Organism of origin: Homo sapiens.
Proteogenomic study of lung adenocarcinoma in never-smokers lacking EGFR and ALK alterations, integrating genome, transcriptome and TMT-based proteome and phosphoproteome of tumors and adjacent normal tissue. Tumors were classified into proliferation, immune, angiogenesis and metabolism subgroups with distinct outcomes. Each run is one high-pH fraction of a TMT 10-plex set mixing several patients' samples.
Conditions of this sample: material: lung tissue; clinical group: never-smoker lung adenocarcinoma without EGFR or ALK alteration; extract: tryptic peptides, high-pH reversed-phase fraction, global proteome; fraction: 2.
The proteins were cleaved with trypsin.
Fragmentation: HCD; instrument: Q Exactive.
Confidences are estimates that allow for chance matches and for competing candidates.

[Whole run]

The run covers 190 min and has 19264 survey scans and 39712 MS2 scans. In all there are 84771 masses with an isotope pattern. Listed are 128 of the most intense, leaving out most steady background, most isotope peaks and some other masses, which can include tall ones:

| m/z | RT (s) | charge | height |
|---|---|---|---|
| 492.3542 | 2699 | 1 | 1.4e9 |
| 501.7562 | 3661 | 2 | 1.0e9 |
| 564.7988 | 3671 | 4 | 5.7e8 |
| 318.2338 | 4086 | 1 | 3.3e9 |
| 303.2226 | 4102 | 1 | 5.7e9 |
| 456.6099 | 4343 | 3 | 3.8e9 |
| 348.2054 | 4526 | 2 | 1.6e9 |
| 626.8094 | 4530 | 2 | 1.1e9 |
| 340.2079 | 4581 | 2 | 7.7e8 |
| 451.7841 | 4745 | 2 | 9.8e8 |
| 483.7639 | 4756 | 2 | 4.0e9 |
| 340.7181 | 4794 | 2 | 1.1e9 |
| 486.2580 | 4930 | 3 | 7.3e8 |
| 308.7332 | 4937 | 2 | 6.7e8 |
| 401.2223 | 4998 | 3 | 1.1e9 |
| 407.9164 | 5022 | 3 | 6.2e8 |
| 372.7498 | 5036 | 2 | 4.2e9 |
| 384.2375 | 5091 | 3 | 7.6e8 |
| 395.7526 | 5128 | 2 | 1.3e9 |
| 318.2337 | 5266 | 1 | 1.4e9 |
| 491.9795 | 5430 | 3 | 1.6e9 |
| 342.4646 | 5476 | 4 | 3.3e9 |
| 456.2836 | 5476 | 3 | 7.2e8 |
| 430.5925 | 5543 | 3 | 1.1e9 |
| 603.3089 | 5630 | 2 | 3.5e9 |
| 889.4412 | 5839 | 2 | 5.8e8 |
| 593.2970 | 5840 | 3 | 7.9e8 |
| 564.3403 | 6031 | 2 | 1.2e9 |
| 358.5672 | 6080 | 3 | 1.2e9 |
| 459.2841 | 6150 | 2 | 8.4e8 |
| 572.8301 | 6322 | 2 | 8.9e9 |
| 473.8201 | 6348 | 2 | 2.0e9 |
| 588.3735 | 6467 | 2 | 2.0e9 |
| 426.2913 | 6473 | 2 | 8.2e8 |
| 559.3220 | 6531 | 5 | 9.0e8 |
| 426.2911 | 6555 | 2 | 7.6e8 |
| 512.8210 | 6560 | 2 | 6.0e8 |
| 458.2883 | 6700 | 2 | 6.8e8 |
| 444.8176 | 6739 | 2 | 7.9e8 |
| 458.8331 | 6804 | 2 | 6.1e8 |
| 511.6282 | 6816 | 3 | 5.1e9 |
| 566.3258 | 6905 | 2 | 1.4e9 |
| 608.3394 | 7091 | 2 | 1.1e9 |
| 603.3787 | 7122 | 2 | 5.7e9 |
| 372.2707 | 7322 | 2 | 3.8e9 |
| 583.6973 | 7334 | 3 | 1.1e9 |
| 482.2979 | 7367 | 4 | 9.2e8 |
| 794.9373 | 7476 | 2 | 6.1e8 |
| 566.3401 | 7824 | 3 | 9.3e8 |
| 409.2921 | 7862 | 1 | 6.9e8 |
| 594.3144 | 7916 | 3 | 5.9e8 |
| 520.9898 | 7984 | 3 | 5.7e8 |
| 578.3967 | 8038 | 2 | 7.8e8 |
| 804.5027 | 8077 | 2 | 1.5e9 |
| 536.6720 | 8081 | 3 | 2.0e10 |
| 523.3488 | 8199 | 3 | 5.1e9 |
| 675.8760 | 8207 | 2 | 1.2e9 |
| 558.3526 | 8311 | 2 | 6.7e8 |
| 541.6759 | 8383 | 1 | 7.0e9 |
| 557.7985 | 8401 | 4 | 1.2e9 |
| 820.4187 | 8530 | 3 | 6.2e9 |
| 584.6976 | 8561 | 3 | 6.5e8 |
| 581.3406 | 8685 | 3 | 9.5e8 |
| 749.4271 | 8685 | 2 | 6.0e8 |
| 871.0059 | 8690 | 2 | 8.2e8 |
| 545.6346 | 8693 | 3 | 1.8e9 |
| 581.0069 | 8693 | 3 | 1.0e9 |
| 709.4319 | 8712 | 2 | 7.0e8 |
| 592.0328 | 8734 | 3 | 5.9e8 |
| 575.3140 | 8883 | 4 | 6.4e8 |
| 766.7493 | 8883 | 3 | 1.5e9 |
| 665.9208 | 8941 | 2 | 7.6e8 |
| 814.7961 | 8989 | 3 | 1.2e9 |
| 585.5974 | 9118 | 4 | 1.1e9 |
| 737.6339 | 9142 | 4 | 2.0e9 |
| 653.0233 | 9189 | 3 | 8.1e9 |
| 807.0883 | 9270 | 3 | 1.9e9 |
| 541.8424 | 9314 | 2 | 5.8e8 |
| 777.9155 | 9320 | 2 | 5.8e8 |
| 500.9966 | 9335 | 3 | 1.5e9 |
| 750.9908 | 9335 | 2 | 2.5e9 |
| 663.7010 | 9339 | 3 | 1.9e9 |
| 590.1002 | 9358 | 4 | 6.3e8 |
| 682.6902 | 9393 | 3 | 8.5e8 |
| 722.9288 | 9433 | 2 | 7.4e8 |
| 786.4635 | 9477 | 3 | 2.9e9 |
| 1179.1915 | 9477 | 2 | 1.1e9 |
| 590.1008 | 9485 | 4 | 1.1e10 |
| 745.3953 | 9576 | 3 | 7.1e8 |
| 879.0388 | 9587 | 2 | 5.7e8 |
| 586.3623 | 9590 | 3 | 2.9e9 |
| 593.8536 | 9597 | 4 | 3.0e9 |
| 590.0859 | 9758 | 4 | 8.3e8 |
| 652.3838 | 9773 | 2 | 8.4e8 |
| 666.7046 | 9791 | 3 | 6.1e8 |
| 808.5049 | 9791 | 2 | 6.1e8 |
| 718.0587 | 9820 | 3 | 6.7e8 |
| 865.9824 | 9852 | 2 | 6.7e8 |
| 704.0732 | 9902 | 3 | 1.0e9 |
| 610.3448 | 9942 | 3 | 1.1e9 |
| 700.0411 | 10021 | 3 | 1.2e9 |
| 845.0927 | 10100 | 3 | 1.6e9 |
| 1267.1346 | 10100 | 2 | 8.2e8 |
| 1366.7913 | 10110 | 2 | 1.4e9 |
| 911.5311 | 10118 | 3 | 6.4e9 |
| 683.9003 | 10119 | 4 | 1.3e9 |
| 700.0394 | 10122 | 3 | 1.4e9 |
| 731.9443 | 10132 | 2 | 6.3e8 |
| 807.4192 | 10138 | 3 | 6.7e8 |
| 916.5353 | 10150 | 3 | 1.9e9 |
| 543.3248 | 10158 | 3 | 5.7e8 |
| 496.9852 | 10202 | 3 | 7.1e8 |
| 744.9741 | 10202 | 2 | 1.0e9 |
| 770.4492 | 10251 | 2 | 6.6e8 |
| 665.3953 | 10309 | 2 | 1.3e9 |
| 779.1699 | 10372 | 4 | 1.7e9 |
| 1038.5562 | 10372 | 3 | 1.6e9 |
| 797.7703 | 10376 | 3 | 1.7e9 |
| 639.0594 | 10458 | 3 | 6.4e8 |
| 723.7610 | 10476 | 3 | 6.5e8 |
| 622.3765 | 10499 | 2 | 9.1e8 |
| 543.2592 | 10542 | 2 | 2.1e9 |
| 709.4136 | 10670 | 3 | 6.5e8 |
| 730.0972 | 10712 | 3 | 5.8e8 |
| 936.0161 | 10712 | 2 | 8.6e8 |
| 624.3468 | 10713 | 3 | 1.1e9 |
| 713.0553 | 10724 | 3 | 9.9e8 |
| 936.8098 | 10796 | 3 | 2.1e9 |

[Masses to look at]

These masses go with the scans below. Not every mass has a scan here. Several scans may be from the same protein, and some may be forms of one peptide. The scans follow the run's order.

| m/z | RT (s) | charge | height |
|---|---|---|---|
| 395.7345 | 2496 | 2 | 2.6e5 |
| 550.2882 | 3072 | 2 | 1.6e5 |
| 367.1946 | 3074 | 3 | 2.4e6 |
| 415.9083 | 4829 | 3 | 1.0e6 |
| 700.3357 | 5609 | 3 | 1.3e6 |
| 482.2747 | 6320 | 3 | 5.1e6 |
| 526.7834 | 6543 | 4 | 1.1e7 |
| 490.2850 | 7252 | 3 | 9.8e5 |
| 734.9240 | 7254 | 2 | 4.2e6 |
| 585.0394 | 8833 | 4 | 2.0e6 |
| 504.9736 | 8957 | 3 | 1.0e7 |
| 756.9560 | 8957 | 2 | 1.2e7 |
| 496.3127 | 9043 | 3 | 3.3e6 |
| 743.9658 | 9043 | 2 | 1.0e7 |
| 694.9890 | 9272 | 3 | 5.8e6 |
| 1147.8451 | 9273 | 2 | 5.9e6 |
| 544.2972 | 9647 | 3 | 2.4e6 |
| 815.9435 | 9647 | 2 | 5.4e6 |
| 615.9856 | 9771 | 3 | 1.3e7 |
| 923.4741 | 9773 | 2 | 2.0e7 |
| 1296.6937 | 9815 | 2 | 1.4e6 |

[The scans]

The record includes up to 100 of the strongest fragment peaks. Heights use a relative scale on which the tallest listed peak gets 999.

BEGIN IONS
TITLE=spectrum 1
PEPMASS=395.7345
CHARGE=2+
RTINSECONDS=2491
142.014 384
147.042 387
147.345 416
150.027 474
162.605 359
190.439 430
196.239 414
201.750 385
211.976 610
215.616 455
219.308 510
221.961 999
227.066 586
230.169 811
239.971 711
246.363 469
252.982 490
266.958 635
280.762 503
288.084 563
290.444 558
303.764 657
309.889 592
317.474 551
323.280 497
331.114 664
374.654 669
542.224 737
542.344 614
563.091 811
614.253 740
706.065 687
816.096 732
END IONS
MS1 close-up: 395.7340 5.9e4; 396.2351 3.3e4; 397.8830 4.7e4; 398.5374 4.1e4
Best candidate: not identified

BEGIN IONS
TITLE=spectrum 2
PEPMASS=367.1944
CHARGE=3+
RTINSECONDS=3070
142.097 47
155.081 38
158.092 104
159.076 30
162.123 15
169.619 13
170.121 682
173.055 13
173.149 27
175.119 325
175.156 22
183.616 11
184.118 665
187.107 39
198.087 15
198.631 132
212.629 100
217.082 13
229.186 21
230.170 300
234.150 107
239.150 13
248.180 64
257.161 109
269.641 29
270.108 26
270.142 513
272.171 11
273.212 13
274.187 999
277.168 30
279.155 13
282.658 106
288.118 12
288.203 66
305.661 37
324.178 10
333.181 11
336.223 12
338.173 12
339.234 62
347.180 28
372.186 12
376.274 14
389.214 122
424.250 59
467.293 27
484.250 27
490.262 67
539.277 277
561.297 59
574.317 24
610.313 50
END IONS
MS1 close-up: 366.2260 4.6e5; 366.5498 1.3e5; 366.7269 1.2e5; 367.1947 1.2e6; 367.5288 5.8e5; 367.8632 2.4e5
Best candidate: [TMT6plex]-HGDATDVR
Chance of being right: 0.99
Ion assignments:
ion	m/z
y2	274.19
b1^2	184.12
b3^2	270.14
y1	175.12
whole tag	230.17
b3	539.28
y3	389.21
y2-NH3	257.16
y1-NH3	158.09
b2^2	212.63
y4	490.26
a1	339.23
b2	424.25
y5	561.30
b4	610.31
b4^2	305.66
b5-H2O^2	347.18
int. DAT-H2O	270.11
int. GD	173.06
int. TD	217.08
y3-NH3	372.19
int. DAT	288.12

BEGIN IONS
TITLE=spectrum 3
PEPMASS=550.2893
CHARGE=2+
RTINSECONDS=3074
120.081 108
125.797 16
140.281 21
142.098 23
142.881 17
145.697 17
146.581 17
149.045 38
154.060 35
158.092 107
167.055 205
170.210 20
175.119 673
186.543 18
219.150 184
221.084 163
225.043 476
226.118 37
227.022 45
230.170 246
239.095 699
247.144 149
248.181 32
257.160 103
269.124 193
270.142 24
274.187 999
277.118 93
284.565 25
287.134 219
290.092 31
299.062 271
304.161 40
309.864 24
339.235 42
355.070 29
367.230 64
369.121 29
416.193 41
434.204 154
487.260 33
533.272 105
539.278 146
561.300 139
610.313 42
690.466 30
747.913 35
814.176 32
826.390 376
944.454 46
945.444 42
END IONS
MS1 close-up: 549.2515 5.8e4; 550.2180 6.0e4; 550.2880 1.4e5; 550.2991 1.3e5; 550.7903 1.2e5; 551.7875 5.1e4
Same neutral mass as scan 2, at another charge and at about the same time. Recurring here: scan 2's b3, b4, y1, y2 and y5.
Best candidate: [TMT6plex]-HGDATDVR
Chance of being right: 0.95
Ion assignments:
ion	m/z
y2	274.19
y1	175.12
b6	826.39
whole tag	230.17
b3	539.28
y5	561.30
y1-NH3	158.09
y2-NH3	257.16
b1	367.23
b4	610.31
a1	339.24

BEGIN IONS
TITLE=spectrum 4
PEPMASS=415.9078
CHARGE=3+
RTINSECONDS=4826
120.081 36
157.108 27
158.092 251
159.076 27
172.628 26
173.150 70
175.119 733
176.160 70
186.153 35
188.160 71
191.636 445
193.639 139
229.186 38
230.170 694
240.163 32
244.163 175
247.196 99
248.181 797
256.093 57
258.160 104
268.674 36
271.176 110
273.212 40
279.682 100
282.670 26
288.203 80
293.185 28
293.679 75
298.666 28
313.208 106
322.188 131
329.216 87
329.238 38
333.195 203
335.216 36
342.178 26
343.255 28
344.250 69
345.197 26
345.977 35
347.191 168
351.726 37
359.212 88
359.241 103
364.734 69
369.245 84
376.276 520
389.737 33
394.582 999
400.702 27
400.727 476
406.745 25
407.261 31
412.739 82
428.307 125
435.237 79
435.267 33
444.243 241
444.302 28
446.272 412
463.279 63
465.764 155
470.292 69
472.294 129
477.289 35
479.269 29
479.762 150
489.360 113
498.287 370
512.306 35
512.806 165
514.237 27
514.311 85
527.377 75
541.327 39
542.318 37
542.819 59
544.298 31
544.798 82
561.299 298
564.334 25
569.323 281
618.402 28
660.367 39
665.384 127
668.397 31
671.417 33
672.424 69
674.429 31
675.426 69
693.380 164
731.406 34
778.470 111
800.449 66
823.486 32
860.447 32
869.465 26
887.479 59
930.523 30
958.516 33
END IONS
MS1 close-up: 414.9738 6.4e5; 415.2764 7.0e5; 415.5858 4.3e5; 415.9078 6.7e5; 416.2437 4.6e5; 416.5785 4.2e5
Best candidate: [TMT6plex]-REAVDSALR
Chance of being right: 0.99
Ion assignments:
ion	m/z
y1	175.12
whole tag	230.17
b5^2	400.73
y4	446.27
b2-NH3	498.29
y5	561.30
b3-NH3	569.32
y1-NH3	158.09
b6^2	444.24
b7^2	479.76
b1^2	193.64
y2-NH3	271.18
b2^2	258.16
y3	359.24
y2	288.20
b6-H2O^2	435.24
b3^2	293.68
b5	800.45
b6	887.48
y6	660.37
y7	731.41
b7	958.52
y8	860.45
b4-NH3	668.40
a7	930.52
y1-H2O	157.11
b6-H2O	869.47

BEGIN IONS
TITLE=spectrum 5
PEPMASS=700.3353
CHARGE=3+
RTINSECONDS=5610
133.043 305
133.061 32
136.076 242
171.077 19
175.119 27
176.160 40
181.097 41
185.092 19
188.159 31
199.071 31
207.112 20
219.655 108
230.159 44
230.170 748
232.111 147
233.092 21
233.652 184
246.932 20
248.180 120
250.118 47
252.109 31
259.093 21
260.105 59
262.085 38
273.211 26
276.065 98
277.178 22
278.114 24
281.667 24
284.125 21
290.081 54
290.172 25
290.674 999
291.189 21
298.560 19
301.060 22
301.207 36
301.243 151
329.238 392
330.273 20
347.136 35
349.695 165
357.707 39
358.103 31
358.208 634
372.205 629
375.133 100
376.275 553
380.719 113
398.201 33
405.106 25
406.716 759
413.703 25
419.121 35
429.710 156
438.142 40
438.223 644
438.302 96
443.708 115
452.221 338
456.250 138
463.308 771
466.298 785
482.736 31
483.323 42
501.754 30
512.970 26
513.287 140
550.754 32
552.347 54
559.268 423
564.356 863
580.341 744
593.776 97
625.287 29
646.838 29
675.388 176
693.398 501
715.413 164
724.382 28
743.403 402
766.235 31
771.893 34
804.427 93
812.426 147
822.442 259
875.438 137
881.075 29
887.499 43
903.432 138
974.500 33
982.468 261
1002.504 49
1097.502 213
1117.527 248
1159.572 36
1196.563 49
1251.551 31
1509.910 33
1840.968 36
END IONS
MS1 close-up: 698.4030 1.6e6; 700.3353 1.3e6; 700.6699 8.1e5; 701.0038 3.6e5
Best candidate: [TMT6plex]-VHNYC[Carbamidomethyl]VDC[Carbamidomethyl]EETSK[TMT6plex]
Chance of being right: 0.99
Ion assignments:
ion	m/z
b3^2	290.67
y3	564.36
b2	466.30
y2	463.31
whole tag	230.17
b3	580.34
b4^2	372.21
y1	376.28
y4	693.40
b7^2	559.27
b4	743.40
b1	329.24
b5^2	452.22
imm C(cam)	133.04
y6	982.47
y5	822.44
b7	1117.53
imm Y	136.08
y7	1097.50
b2^2	233.65
y4-H2O	675.39
a4	715.41
a1	301.24
int. C[Carbamidomethyl]V-CO	232.11
b5	903.43
a5	875.44
b5-NH3^2	443.71
int. C[Carbamidomethyl]VD	375.13
int. DC[Carbamidomethyl]	276.07
a2	438.30
y5-H2O	804.43
int. C[Carbamidomethyl]V	260.11
int. C[Carbamidomethyl]E	290.08
a3	552.35
b6	1002.50
y8	1196.56
int. NY-CO	250.12
int. NYC[Carbamidomethyl]	438.14
int. C[Carbamidomethyl]E-CO	262.09
int. C[Carbamidomethyl]EE	419.12
a6	974.50
b7-NH3^2	550.75
y6-H2O^2	482.74
int. HN	252.11
b6^2	501.75
int. DC[Carbamidomethyl]E	405.11
b3-H2O^2	281.67
int. NY	278.11
int. EE	259.09

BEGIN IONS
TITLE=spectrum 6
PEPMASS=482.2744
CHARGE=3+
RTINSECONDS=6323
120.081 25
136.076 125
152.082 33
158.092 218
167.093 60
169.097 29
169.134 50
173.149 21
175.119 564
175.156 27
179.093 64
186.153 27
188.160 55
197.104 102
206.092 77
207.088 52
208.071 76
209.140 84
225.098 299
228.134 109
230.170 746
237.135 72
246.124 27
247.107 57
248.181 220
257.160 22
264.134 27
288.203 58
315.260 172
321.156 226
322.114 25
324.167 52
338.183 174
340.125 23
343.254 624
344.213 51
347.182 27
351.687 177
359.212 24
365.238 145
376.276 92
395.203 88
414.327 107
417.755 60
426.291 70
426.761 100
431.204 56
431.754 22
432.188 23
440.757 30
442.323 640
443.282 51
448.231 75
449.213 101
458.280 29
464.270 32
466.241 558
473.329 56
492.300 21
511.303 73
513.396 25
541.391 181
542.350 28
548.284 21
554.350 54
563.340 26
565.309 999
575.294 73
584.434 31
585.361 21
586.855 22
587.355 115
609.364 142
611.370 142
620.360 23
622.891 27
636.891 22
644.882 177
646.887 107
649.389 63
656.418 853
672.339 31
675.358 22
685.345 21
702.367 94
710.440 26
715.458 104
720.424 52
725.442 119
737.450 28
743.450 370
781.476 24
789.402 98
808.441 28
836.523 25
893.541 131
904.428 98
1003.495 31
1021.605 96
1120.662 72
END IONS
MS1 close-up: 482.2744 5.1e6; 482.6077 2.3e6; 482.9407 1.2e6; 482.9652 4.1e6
Best candidate: [TMT6plex]-LVVDSHVQYR
Chance of being right: 0.99
Ion assignments:
ion	m/z
y4	565.31
b4	656.42
whole tag	230.17
b2	442.32
b1	343.25
y1	175.12
y3	466.24
b5	743.45
int. SH	225.10
y2-NH3	321.16
y1-NH3	158.09
b3	541.39
y5^2	351.69
y2	338.18
a1	315.26
imm Y	136.08
b5-H2O	725.44
int. VQ	228.13
a2	414.33
a5	715.46
int. SH-CO	197.10
y3-NH3	449.21
y6	789.40
y7	904.43
y5	702.37
y6^2	395.20
int. HV-CO	209.14
y3-H2O	448.23
int. HV	237.14
int. SH-H2O	207.09
int. SHV	324.17
y8	1003.50
b6^2	440.76
a3	513.40
int. DSH-H2O	322.11
int. DSH	340.13
b6-H2O^2	431.75
y4-NH3	548.28
y5-NH3	685.35

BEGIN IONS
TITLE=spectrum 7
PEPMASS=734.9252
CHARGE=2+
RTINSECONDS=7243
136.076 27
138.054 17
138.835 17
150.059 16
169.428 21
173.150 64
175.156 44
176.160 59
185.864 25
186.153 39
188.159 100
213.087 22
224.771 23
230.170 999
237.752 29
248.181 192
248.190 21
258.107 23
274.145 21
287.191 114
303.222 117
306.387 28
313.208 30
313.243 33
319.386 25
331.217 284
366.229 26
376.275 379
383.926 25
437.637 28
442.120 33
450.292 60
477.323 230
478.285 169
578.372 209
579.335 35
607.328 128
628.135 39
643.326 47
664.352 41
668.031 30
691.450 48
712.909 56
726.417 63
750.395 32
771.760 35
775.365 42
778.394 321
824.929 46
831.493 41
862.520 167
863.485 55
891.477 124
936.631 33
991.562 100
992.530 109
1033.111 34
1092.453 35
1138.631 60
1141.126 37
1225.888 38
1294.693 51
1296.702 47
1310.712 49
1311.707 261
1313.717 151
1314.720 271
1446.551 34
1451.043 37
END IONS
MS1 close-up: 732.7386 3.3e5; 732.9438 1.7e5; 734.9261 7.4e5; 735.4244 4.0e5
Best candidate: [TMT6plex]-TFEGNLTTK[TMT6plex]
Chance of being right: 0.99
Ion assignments:
ion	m/z
whole tag	230.17
y1	376.28
b5	778.39
b1	331.22
y2	477.32
y3	578.37
b2	478.29
y6	862.52
b3	607.33
b6	891.48
a1	303.22
b7	992.53
y7	991.56
precursor-NH3^2	726.42
y8	1138.63
a2	450.29
a6	863.49
y4	691.45
b4	664.35
a3	579.34
a5	750.40

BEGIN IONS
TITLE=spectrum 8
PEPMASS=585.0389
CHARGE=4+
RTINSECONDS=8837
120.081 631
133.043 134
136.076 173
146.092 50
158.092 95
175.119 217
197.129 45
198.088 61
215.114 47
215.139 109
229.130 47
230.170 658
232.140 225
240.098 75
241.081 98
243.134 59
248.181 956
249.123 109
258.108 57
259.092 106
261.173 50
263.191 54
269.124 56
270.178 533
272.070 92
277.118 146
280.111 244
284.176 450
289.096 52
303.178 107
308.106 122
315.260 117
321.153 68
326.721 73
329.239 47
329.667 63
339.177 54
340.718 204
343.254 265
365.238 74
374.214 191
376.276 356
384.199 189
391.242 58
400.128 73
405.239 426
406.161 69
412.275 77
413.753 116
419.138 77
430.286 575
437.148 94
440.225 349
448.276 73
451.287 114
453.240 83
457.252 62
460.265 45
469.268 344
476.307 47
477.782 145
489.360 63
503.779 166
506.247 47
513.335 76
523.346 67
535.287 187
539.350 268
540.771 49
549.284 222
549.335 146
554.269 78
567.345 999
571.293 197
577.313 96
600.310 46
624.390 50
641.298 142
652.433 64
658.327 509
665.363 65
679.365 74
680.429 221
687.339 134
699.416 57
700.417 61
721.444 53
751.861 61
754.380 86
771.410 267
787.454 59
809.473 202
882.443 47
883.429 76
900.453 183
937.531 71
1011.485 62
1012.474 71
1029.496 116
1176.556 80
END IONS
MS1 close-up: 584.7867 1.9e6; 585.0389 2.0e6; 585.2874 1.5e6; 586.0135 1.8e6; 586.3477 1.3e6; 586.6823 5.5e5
Best candidate: [TMT6plex]-ISHLEQC[Carbamidomethyl]FEELSNM[Oxidation]AAGR
Chance of being right: 0.90
Ion assignments:
ion	m/z
b3	567.35
whole tag	230.17
imm F	120.08
b2	430.29
y7-CH4SO	658.33
b3^2	284.18
b5^2	405.24
b6^2	469.27
a3	539.35
y8-CH4SO	771.41
b1	343.25
int. C[Carbamidomethyl]F-CO	280.11
y2	232.14
b7^2	549.28
b4	680.43
y1	175.12
b4^2	340.72
b5	809.47
y6-CH4SO	571.29
y4	374.21
y9-CH4SO	900.45
int. FE	277.12
b3-H2O	549.34
imm C(cam)	133.04
b9^2	687.34
int. C[Carbamidomethyl]F	308.11
a1	315.26
y10-CH4SO	1029.50
int. LE-CO	215.14
int. FE-CO	249.12
y3	303.18
int. EE	259.09
int. EE-H2O	241.08
y1-NH3	158.09
int. C[Carbamidomethyl]FE	437.15
y11-CH4SO	1176.56
b2-H2O	412.28
int. C[Carbamidomethyl]FE-H2O	419.14
int. EQ-H2O	240.10
b6	937.53
int. FEE	406.16
a4	652.43
y5-CH4SO	457.25
b10^2	751.86
int. LE	243.13
int. EQ	258.11
int. QC[Carbamidomethyl]	289.10
b7-NH3^2	540.77
y2-NH3	215.11
b6-H2O^2	460.27

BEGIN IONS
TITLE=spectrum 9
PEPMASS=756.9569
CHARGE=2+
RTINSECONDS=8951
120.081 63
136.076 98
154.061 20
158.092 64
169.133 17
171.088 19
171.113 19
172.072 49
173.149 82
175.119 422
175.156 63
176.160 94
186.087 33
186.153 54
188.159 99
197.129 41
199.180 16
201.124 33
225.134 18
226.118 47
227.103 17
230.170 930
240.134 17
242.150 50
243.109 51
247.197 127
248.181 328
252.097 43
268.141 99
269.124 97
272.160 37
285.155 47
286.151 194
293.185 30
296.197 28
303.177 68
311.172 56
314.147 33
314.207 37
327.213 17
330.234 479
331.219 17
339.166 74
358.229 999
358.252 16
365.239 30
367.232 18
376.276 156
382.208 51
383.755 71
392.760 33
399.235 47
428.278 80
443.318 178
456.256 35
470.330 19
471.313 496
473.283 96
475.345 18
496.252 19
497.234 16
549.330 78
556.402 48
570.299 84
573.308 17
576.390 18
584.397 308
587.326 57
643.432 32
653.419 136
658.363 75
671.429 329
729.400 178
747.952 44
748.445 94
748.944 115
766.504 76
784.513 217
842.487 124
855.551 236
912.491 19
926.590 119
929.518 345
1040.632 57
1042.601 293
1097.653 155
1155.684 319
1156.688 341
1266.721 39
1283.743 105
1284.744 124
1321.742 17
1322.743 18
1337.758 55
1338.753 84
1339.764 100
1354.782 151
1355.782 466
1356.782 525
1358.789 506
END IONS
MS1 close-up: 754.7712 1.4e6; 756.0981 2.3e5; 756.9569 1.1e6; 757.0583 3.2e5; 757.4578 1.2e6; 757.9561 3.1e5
Best candidate: [TMT6plex]-QLLSLAANGIQR
Chance of being right: 0.99
Ion assignments:
ion	m/z
b1	358.23
whole tag	230.17
b2	471.31
a1	330.23
y1	175.12
y9	929.52
y11+i	1156.69
b4	671.43
y11	1155.68
b3	584.40
y10	1042.60
b6	855.55
b5	784.51
y2-NH3	286.15
y7	729.40
a2	443.32
b9	1097.65
b4-H2O	653.42
y8	842.49
b7	926.59
precursor-NH3^2+i	748.94
y4	473.28
precursor-NH3^2	748.45
y5-NH3	570.30
b5-H2O	766.50
y6	658.36
y2	303.18
y1-NH3	158.09
b8	1040.63
y5	587.33
int. ANG	243.11
int. IQ	242.15
int. NG	172.07
a3	556.40
int. NGI	285.16
y3-NH3	399.24
precursor-H2O^2	747.95
int. LLS	314.21
int. SLA	272.16
y4-NH3	456.26
int. LS	201.12
int. AN	186.09
int. AANG	314.15
a4	643.43
int. LLS-H2O	296.20
y9-NH3	912.49
int. GI	171.11

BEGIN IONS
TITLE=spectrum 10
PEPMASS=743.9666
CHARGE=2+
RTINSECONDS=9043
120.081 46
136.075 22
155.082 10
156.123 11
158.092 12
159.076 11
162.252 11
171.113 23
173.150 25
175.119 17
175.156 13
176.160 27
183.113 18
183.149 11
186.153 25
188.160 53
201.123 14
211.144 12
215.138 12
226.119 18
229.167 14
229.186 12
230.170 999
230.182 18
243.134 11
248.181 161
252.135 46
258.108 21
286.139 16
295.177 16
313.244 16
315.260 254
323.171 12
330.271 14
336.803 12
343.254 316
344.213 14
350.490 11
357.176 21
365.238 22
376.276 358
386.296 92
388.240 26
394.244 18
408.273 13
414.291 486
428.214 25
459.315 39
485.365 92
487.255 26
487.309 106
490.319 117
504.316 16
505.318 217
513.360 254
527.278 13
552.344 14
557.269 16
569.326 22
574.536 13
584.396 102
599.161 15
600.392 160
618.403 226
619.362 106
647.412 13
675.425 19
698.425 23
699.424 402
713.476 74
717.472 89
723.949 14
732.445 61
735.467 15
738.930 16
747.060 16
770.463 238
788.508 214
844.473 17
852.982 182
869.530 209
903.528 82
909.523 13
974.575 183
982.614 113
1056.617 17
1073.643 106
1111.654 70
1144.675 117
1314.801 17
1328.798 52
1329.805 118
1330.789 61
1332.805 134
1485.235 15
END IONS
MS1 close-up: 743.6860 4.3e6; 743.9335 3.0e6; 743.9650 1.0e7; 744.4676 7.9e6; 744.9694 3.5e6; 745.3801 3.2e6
Best candidate: [TMT6plex]-LAVADAVIEK[TMT6plex]
Chance of being right: 0.99
Ion assignments:
ion	m/z
whole tag	230.17
b2	414.29
b5	699.42
y1	376.28
b1	343.25
a1	315.26
b3	513.36
b6	770.46
y3	618.40
y2	505.32
y5	788.51
b7	869.53
y7	974.58
y3-H2O	600.39
y9	1144.68
b8	982.61
y2-H2O	487.31
y8	1073.64
b4	584.40
a2	386.30
a3	485.37
y4	717.47
y6	903.53
b9	1111.65
int. AV	171.11
int. ADA	258.11
int. AVAD	357.18
y8-NH3	1056.62
int. VAD	286.14
int. IE-CO	215.14
int. IE	243.13

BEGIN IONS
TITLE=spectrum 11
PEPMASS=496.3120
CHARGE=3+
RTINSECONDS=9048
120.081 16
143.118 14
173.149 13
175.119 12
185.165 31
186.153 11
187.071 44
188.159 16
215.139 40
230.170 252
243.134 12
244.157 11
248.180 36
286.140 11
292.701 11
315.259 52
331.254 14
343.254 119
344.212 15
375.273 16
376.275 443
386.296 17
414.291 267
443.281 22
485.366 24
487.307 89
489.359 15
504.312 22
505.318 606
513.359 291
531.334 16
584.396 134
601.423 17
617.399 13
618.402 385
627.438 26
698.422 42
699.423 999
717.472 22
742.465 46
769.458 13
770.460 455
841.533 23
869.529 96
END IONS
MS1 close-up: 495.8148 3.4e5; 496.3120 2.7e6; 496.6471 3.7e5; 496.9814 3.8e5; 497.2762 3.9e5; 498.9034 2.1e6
The same neutral mass as scan 10, at another charge and at about the same time. The peaks in common include scan 10's b4, b5, b6, b7, y1, y2, y3 and y4.
Best candidate: [TMT6plex]-LAVADAVIEK[TMT6plex]
Chance of being right: 0.99
Ion assignments:
ion	m/z
b5	699.42
y2	505.32
b6	770.46
y1	376.28
y3	618.40
b3	513.36
b2	414.29
whole tag	230.17
b4	584.40
b1	343.25
b7	869.53
y2-H2O	487.31
a1	315.26
a6	742.47
int. AD	187.07
int. IE-CO	215.14
a3	485.37
a7	841.53
y4	717.47
a2	386.30
int. IE	243.13
y2-H2O^2	244.16
int. VAD	286.14

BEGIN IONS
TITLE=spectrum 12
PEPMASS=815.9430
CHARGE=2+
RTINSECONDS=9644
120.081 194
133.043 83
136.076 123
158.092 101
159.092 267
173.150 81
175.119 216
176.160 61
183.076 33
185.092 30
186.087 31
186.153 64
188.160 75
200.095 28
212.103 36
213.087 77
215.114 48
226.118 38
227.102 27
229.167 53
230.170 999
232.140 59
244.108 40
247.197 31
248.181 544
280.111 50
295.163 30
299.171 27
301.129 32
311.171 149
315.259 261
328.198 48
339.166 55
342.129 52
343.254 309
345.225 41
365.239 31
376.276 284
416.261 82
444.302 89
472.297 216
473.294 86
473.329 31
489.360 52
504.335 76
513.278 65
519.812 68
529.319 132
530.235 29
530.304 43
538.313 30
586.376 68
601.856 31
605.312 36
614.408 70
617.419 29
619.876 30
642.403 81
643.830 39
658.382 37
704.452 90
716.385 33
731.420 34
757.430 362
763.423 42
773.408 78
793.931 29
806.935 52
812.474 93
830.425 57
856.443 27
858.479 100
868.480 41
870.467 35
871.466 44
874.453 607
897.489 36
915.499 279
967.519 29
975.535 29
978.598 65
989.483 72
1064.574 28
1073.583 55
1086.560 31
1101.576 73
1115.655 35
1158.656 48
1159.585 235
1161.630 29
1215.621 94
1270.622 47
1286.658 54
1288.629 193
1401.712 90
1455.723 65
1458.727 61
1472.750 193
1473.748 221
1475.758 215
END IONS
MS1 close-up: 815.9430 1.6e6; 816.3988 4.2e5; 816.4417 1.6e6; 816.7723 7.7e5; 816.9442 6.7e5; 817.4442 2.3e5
Best candidate: [TMT6plex]-LEGLDTGWNALGR
Chance of being right: 0.99
Ion assignments:
ion	m/z
whole tag	230.17
y8	874.45
b5	757.43
b1	343.25
b7	915.50
imm W	159.09
a1	315.26
y11	1159.59
b2	472.30
y1	175.12
y12	1288.63
b3	529.32
y1-NH3	158.09
b6	858.48
b9	1215.62
a2	444.30
y4	416.26
b4	642.40
y7	773.41
b8	1101.58
y9	989.48
a4	614.41
y5-NH3	513.28
y2	232.14
a8	1073.58
b10	1286.66
precursor-H2O^2	806.94
y3-NH3	328.20
y2-NH3	215.11
y12-H2O	1270.62
y5	530.30
y3	345.23
int. GW	244.11
b7-H2O	897.49
y6	716.39
int. WN	301.13
int. NA	186.09
y8-H2O	856.44
int. NAL	299.17

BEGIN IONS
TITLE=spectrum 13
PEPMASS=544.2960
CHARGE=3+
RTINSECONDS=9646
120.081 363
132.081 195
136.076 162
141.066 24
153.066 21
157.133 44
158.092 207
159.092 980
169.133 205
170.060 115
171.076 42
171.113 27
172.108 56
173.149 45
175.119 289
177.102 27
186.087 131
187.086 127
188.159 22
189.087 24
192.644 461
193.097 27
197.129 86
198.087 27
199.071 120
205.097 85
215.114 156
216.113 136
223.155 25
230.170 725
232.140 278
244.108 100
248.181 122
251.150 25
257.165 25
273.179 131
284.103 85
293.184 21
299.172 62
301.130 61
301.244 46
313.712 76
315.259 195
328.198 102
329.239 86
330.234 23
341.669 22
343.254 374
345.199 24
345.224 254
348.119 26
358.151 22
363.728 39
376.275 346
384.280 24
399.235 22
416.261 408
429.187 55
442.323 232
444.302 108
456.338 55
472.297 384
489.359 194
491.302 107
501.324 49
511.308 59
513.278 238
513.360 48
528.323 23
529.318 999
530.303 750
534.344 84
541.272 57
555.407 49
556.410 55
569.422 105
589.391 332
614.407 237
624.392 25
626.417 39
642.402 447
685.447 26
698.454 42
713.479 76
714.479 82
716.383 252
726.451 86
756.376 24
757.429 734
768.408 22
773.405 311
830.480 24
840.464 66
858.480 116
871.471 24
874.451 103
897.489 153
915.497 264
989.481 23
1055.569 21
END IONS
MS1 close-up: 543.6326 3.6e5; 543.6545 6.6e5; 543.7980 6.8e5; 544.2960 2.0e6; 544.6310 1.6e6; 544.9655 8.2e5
The same neutral mass as scan 12, in a different charge state and at about the same time. The peaks in common include scan 12's y2, y3, y4, y5, y6, y7, y8 and y9.
Best candidate: [TMT6plex]-LEGLDTGWNALGR
Chance of being right: 0.99
Ion assignments:
ion	m/z
b3	529.32
imm W	159.09
y5	530.30
b5	757.43
whole tag	230.17
b4	642.40
y4	416.26
b2	472.30
b1	343.25
y7	773.41
y1	175.12
y2	232.14
b7	915.50
y3	345.22
y6	716.38
y5-NH3	513.28
a4	614.41
y1-NH3	158.09
a1	315.26
y2-NH3	215.11
b7-H2O	897.49
int. GW-CO	216.11
int. NA	186.09
b6	858.48
a2	444.30
y8	874.45
y3-NH3	328.20
int. GW	244.11
b6-H2O	840.46
int. NAL	299.17
int. WN	301.13
b3-H2O	511.31
int. GWNA	429.19
a3	501.32
int. GL	171.11
b4-H2O	624.39
y7-NH3	756.38
a6	830.48
y9	989.48
int. GWN	358.15
y4-NH3	399.24

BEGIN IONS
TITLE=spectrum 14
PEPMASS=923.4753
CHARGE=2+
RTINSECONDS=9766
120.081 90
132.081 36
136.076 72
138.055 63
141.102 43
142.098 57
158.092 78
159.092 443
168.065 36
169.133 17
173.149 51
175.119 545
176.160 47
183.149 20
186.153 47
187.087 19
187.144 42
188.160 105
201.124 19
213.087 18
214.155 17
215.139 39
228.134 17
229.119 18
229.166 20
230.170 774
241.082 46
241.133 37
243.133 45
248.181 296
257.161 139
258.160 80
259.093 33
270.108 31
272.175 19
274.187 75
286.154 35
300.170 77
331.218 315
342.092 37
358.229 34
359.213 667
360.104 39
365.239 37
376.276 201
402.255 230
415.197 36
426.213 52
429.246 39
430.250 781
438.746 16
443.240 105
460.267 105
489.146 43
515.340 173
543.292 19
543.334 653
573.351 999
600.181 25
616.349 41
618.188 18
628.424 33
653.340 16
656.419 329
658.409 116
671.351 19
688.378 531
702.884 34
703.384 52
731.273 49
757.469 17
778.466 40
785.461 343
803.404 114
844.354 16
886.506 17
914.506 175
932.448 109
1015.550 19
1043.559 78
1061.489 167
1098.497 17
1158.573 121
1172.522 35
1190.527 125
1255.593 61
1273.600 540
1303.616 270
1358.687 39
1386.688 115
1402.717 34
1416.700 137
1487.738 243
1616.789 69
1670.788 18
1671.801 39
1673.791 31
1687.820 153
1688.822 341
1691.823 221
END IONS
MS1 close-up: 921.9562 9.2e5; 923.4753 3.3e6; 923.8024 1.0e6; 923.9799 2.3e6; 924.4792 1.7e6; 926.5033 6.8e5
Best candidate: [TMT6plex]-EAILEEEDDLWVR
Chance of being right: 0.99
Ion assignments:
ion	m/z
y4	573.35
b2	430.25
whole tag	230.17
b1	359.21
b3	543.33
y1	175.12
b9	1273.60
y5	688.38
imm W	159.09
b5	785.46
b4	656.42
a1	331.22
y10	1303.62
y12	1487.74
a2	402.26
b6	914.51
a3	515.34
y8	1061.49
y2-NH3	257.16
y11	1416.70
y9	1190.53
b8	1158.57
b10	1386.69
y6	803.40
y7	932.45
y3-NH3	443.24
y3	460.27
int. WV-CO	258.16
y1-NH3	158.09
int. LW	300.17
y2	274.19
b9-H2O	1255.59
int. EE-H2O	241.08
int. LE	243.13
int. EEDD	489.15
int. EDD	360.10
a10	1358.69
int. LE-CO	215.14
int. EDD-H2O	342.09
int. DLW	415.20
int. WV	286.15
y9-H2O	1172.52
int. EE	259.09
a4	628.42
int. DL-CO	201.12
int. LW-CO	272.18
y5-NH3	671.35
int. DL	229.12
a5	757.47
a6	886.51

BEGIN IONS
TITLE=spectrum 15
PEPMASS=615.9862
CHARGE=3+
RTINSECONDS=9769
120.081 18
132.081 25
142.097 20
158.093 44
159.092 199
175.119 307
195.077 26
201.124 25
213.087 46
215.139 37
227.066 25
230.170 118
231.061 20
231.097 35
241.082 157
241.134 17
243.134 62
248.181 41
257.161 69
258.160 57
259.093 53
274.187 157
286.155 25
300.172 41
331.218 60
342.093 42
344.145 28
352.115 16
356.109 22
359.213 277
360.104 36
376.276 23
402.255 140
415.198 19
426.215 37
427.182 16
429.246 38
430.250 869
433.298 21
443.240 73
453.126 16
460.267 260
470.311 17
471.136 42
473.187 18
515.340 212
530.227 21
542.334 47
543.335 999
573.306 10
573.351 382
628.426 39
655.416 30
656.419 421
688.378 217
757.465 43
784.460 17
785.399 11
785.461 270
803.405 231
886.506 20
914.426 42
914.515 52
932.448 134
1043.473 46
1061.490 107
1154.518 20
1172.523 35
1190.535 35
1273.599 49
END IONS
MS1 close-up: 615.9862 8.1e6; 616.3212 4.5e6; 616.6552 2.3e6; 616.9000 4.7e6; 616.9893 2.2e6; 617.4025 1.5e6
Same neutral mass as scan 14, in a different charge state and at about the same time. The peaks in common include scan 14's y2, y3, y4, y5, y6, y7, y8 and y9.
Best candidate: [TMT6plex]-EAILEEEDDLWVR
Chance of being right: 0.99
Ion assignments:
ion	m/z
b3	543.34
b2	430.25
b4	656.42
y4	573.35
y1	175.12
b1	359.21
b5	785.46
y3	460.27
y6	803.41
y5	688.38
a3	515.34
imm W	159.09
int. EE-H2O	241.08
y2	274.19
a2	402.26
y7	932.45
whole tag	230.17
y8	1061.49
y3-NH3	443.24
y2-NH3	257.16
int. LE	243.13
a1	331.22
int. WV-CO	258.16
int. EE	259.09
b9	1273.60
y8-H2O	1043.47
y1-NH3	158.09
a5	757.47
int. EDD-H2O	342.09
int. LW	300.17
a4	628.43
int. LE-CO	215.14
int. EDD	360.10
int. EE-CO	231.10
y9	1190.54
y9-H2O	1172.52
int. DDL	344.15
int. WV	286.16
int. DDLW	530.23
int. DD	231.06
int. DLW	415.20
int. EDDL	473.19
y6-H2O	785.40

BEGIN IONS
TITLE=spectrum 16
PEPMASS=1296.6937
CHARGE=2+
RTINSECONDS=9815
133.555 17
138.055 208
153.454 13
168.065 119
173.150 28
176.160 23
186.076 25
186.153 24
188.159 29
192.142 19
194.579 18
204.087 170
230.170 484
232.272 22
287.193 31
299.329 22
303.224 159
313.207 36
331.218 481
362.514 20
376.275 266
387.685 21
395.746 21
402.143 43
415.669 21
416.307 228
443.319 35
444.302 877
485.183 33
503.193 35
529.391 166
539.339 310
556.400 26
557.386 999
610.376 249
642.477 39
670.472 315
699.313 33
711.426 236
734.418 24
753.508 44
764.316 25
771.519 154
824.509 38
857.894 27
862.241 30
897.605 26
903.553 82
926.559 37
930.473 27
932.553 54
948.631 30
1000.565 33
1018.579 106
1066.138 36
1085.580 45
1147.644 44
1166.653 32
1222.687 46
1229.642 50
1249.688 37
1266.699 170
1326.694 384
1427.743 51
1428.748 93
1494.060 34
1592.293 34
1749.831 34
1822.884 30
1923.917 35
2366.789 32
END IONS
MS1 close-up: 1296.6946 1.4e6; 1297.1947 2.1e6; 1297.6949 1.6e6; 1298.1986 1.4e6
Best candidate: [TMT6plex]-TIIITC[Carbamidomethyl]SFTPGSC[Carbamidomethyl]TLTAYK[TMT6plex]
Chance of being right: 0.99
Ion assignments:
ion	m/z
b3	557.39
b2	444.30
whole tag	230.17
b1	331.22
y10	1326.69
b4	670.47
y2	539.34
y1	376.28
y3	610.38
y4	711.43
a2	416.31
b9	1266.70
a3	529.39
a1	303.22
b5	771.52
b7	1018.58
y11	1427.74
y9	1229.64
y7	1085.58
b8-H2O	1147.64
b5-H2O	753.51
int. PGSC[Carbamidomethyl]	402.14
a4	642.48
y5	824.51
int. PGSC[Carbamidomethyl]T	503.19
b7-H2O	1000.57

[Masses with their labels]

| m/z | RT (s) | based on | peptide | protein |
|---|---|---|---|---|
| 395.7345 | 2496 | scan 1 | not assigned | - |
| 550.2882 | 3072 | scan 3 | [TMT6plex]-HGDATDVR | PTK2 |
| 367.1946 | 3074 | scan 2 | [TMT6plex]-HGDATDVR | PTK2 |
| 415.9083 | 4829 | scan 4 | [TMT6plex]-REAVDSALR | SPTB |
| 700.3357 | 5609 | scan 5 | [TMT6plex]-VHNYC[Carbamidomethyl]VDC[Carbamidomethyl]EETSK[TMT6plex] | SPTB |
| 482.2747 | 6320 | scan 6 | [TMT6plex]-LVVDSHVQYR | PRPF8 |
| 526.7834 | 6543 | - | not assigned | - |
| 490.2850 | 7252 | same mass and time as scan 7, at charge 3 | [TMT6plex]-TFEGNLTTK[TMT6plex] | PRPF8 |
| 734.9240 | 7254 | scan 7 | [TMT6plex]-TFEGNLTTK[TMT6plex] | PRPF8 |
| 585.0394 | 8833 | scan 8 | [TMT6plex]-ISHLEQC[Carbamidomethyl]FEELSNM[Oxidation]AAGR | SPTB |
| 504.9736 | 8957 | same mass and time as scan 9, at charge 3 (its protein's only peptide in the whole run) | [TMT6plex]-QLLSLAANGIQR | NUP58 (rests on one peptide) |
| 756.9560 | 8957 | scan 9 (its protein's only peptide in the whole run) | [TMT6plex]-QLLSLAANGIQR | NUP58 (rests on one peptide) |
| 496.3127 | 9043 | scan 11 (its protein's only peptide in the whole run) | [TMT6plex]-LAVADAVIEK[TMT6plex] | WARS2 (rests on one peptide) |
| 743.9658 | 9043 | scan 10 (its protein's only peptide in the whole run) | [TMT6plex]-LAVADAVIEK[TMT6plex] | WARS2 (rests on one peptide) |
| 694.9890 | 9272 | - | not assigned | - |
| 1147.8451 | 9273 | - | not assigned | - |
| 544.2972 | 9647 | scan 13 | [TMT6plex]-LEGLDTGWNALGR | SPTB |
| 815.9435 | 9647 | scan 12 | [TMT6plex]-LEGLDTGWNALGR | SPTB |
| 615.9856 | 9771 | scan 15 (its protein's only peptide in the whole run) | [TMT6plex]-EAILEEEDDLWVR | STXBP3 (rests on one peptide) |
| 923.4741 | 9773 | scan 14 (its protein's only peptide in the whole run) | [TMT6plex]-EAILEEEDDLWVR | STXBP3 (rests on one peptide) |
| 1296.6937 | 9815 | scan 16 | [TMT6plex]-TIIITC[Carbamidomethyl]SFTPGSC[Carbamidomethyl]TLTAYK[TMT6plex] | PRPF8 |

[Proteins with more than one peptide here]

- Scans 4, 5, 8, 12 and 13: 4 peptides of Spectrin beta chain, erythrocytic (SPTB, P11277). These scans cover residues 612-629, 947-968 and 1143-1155 of its 2137 residues.
- Scans 6, 7 and 16: 3 peptides of Pre-mRNA-processing-splicing factor 8 (PRPF8, Q6P2Q9). These scans cover residues 556-565, 1793-1801 and 2211-2229 of its 2335 residues.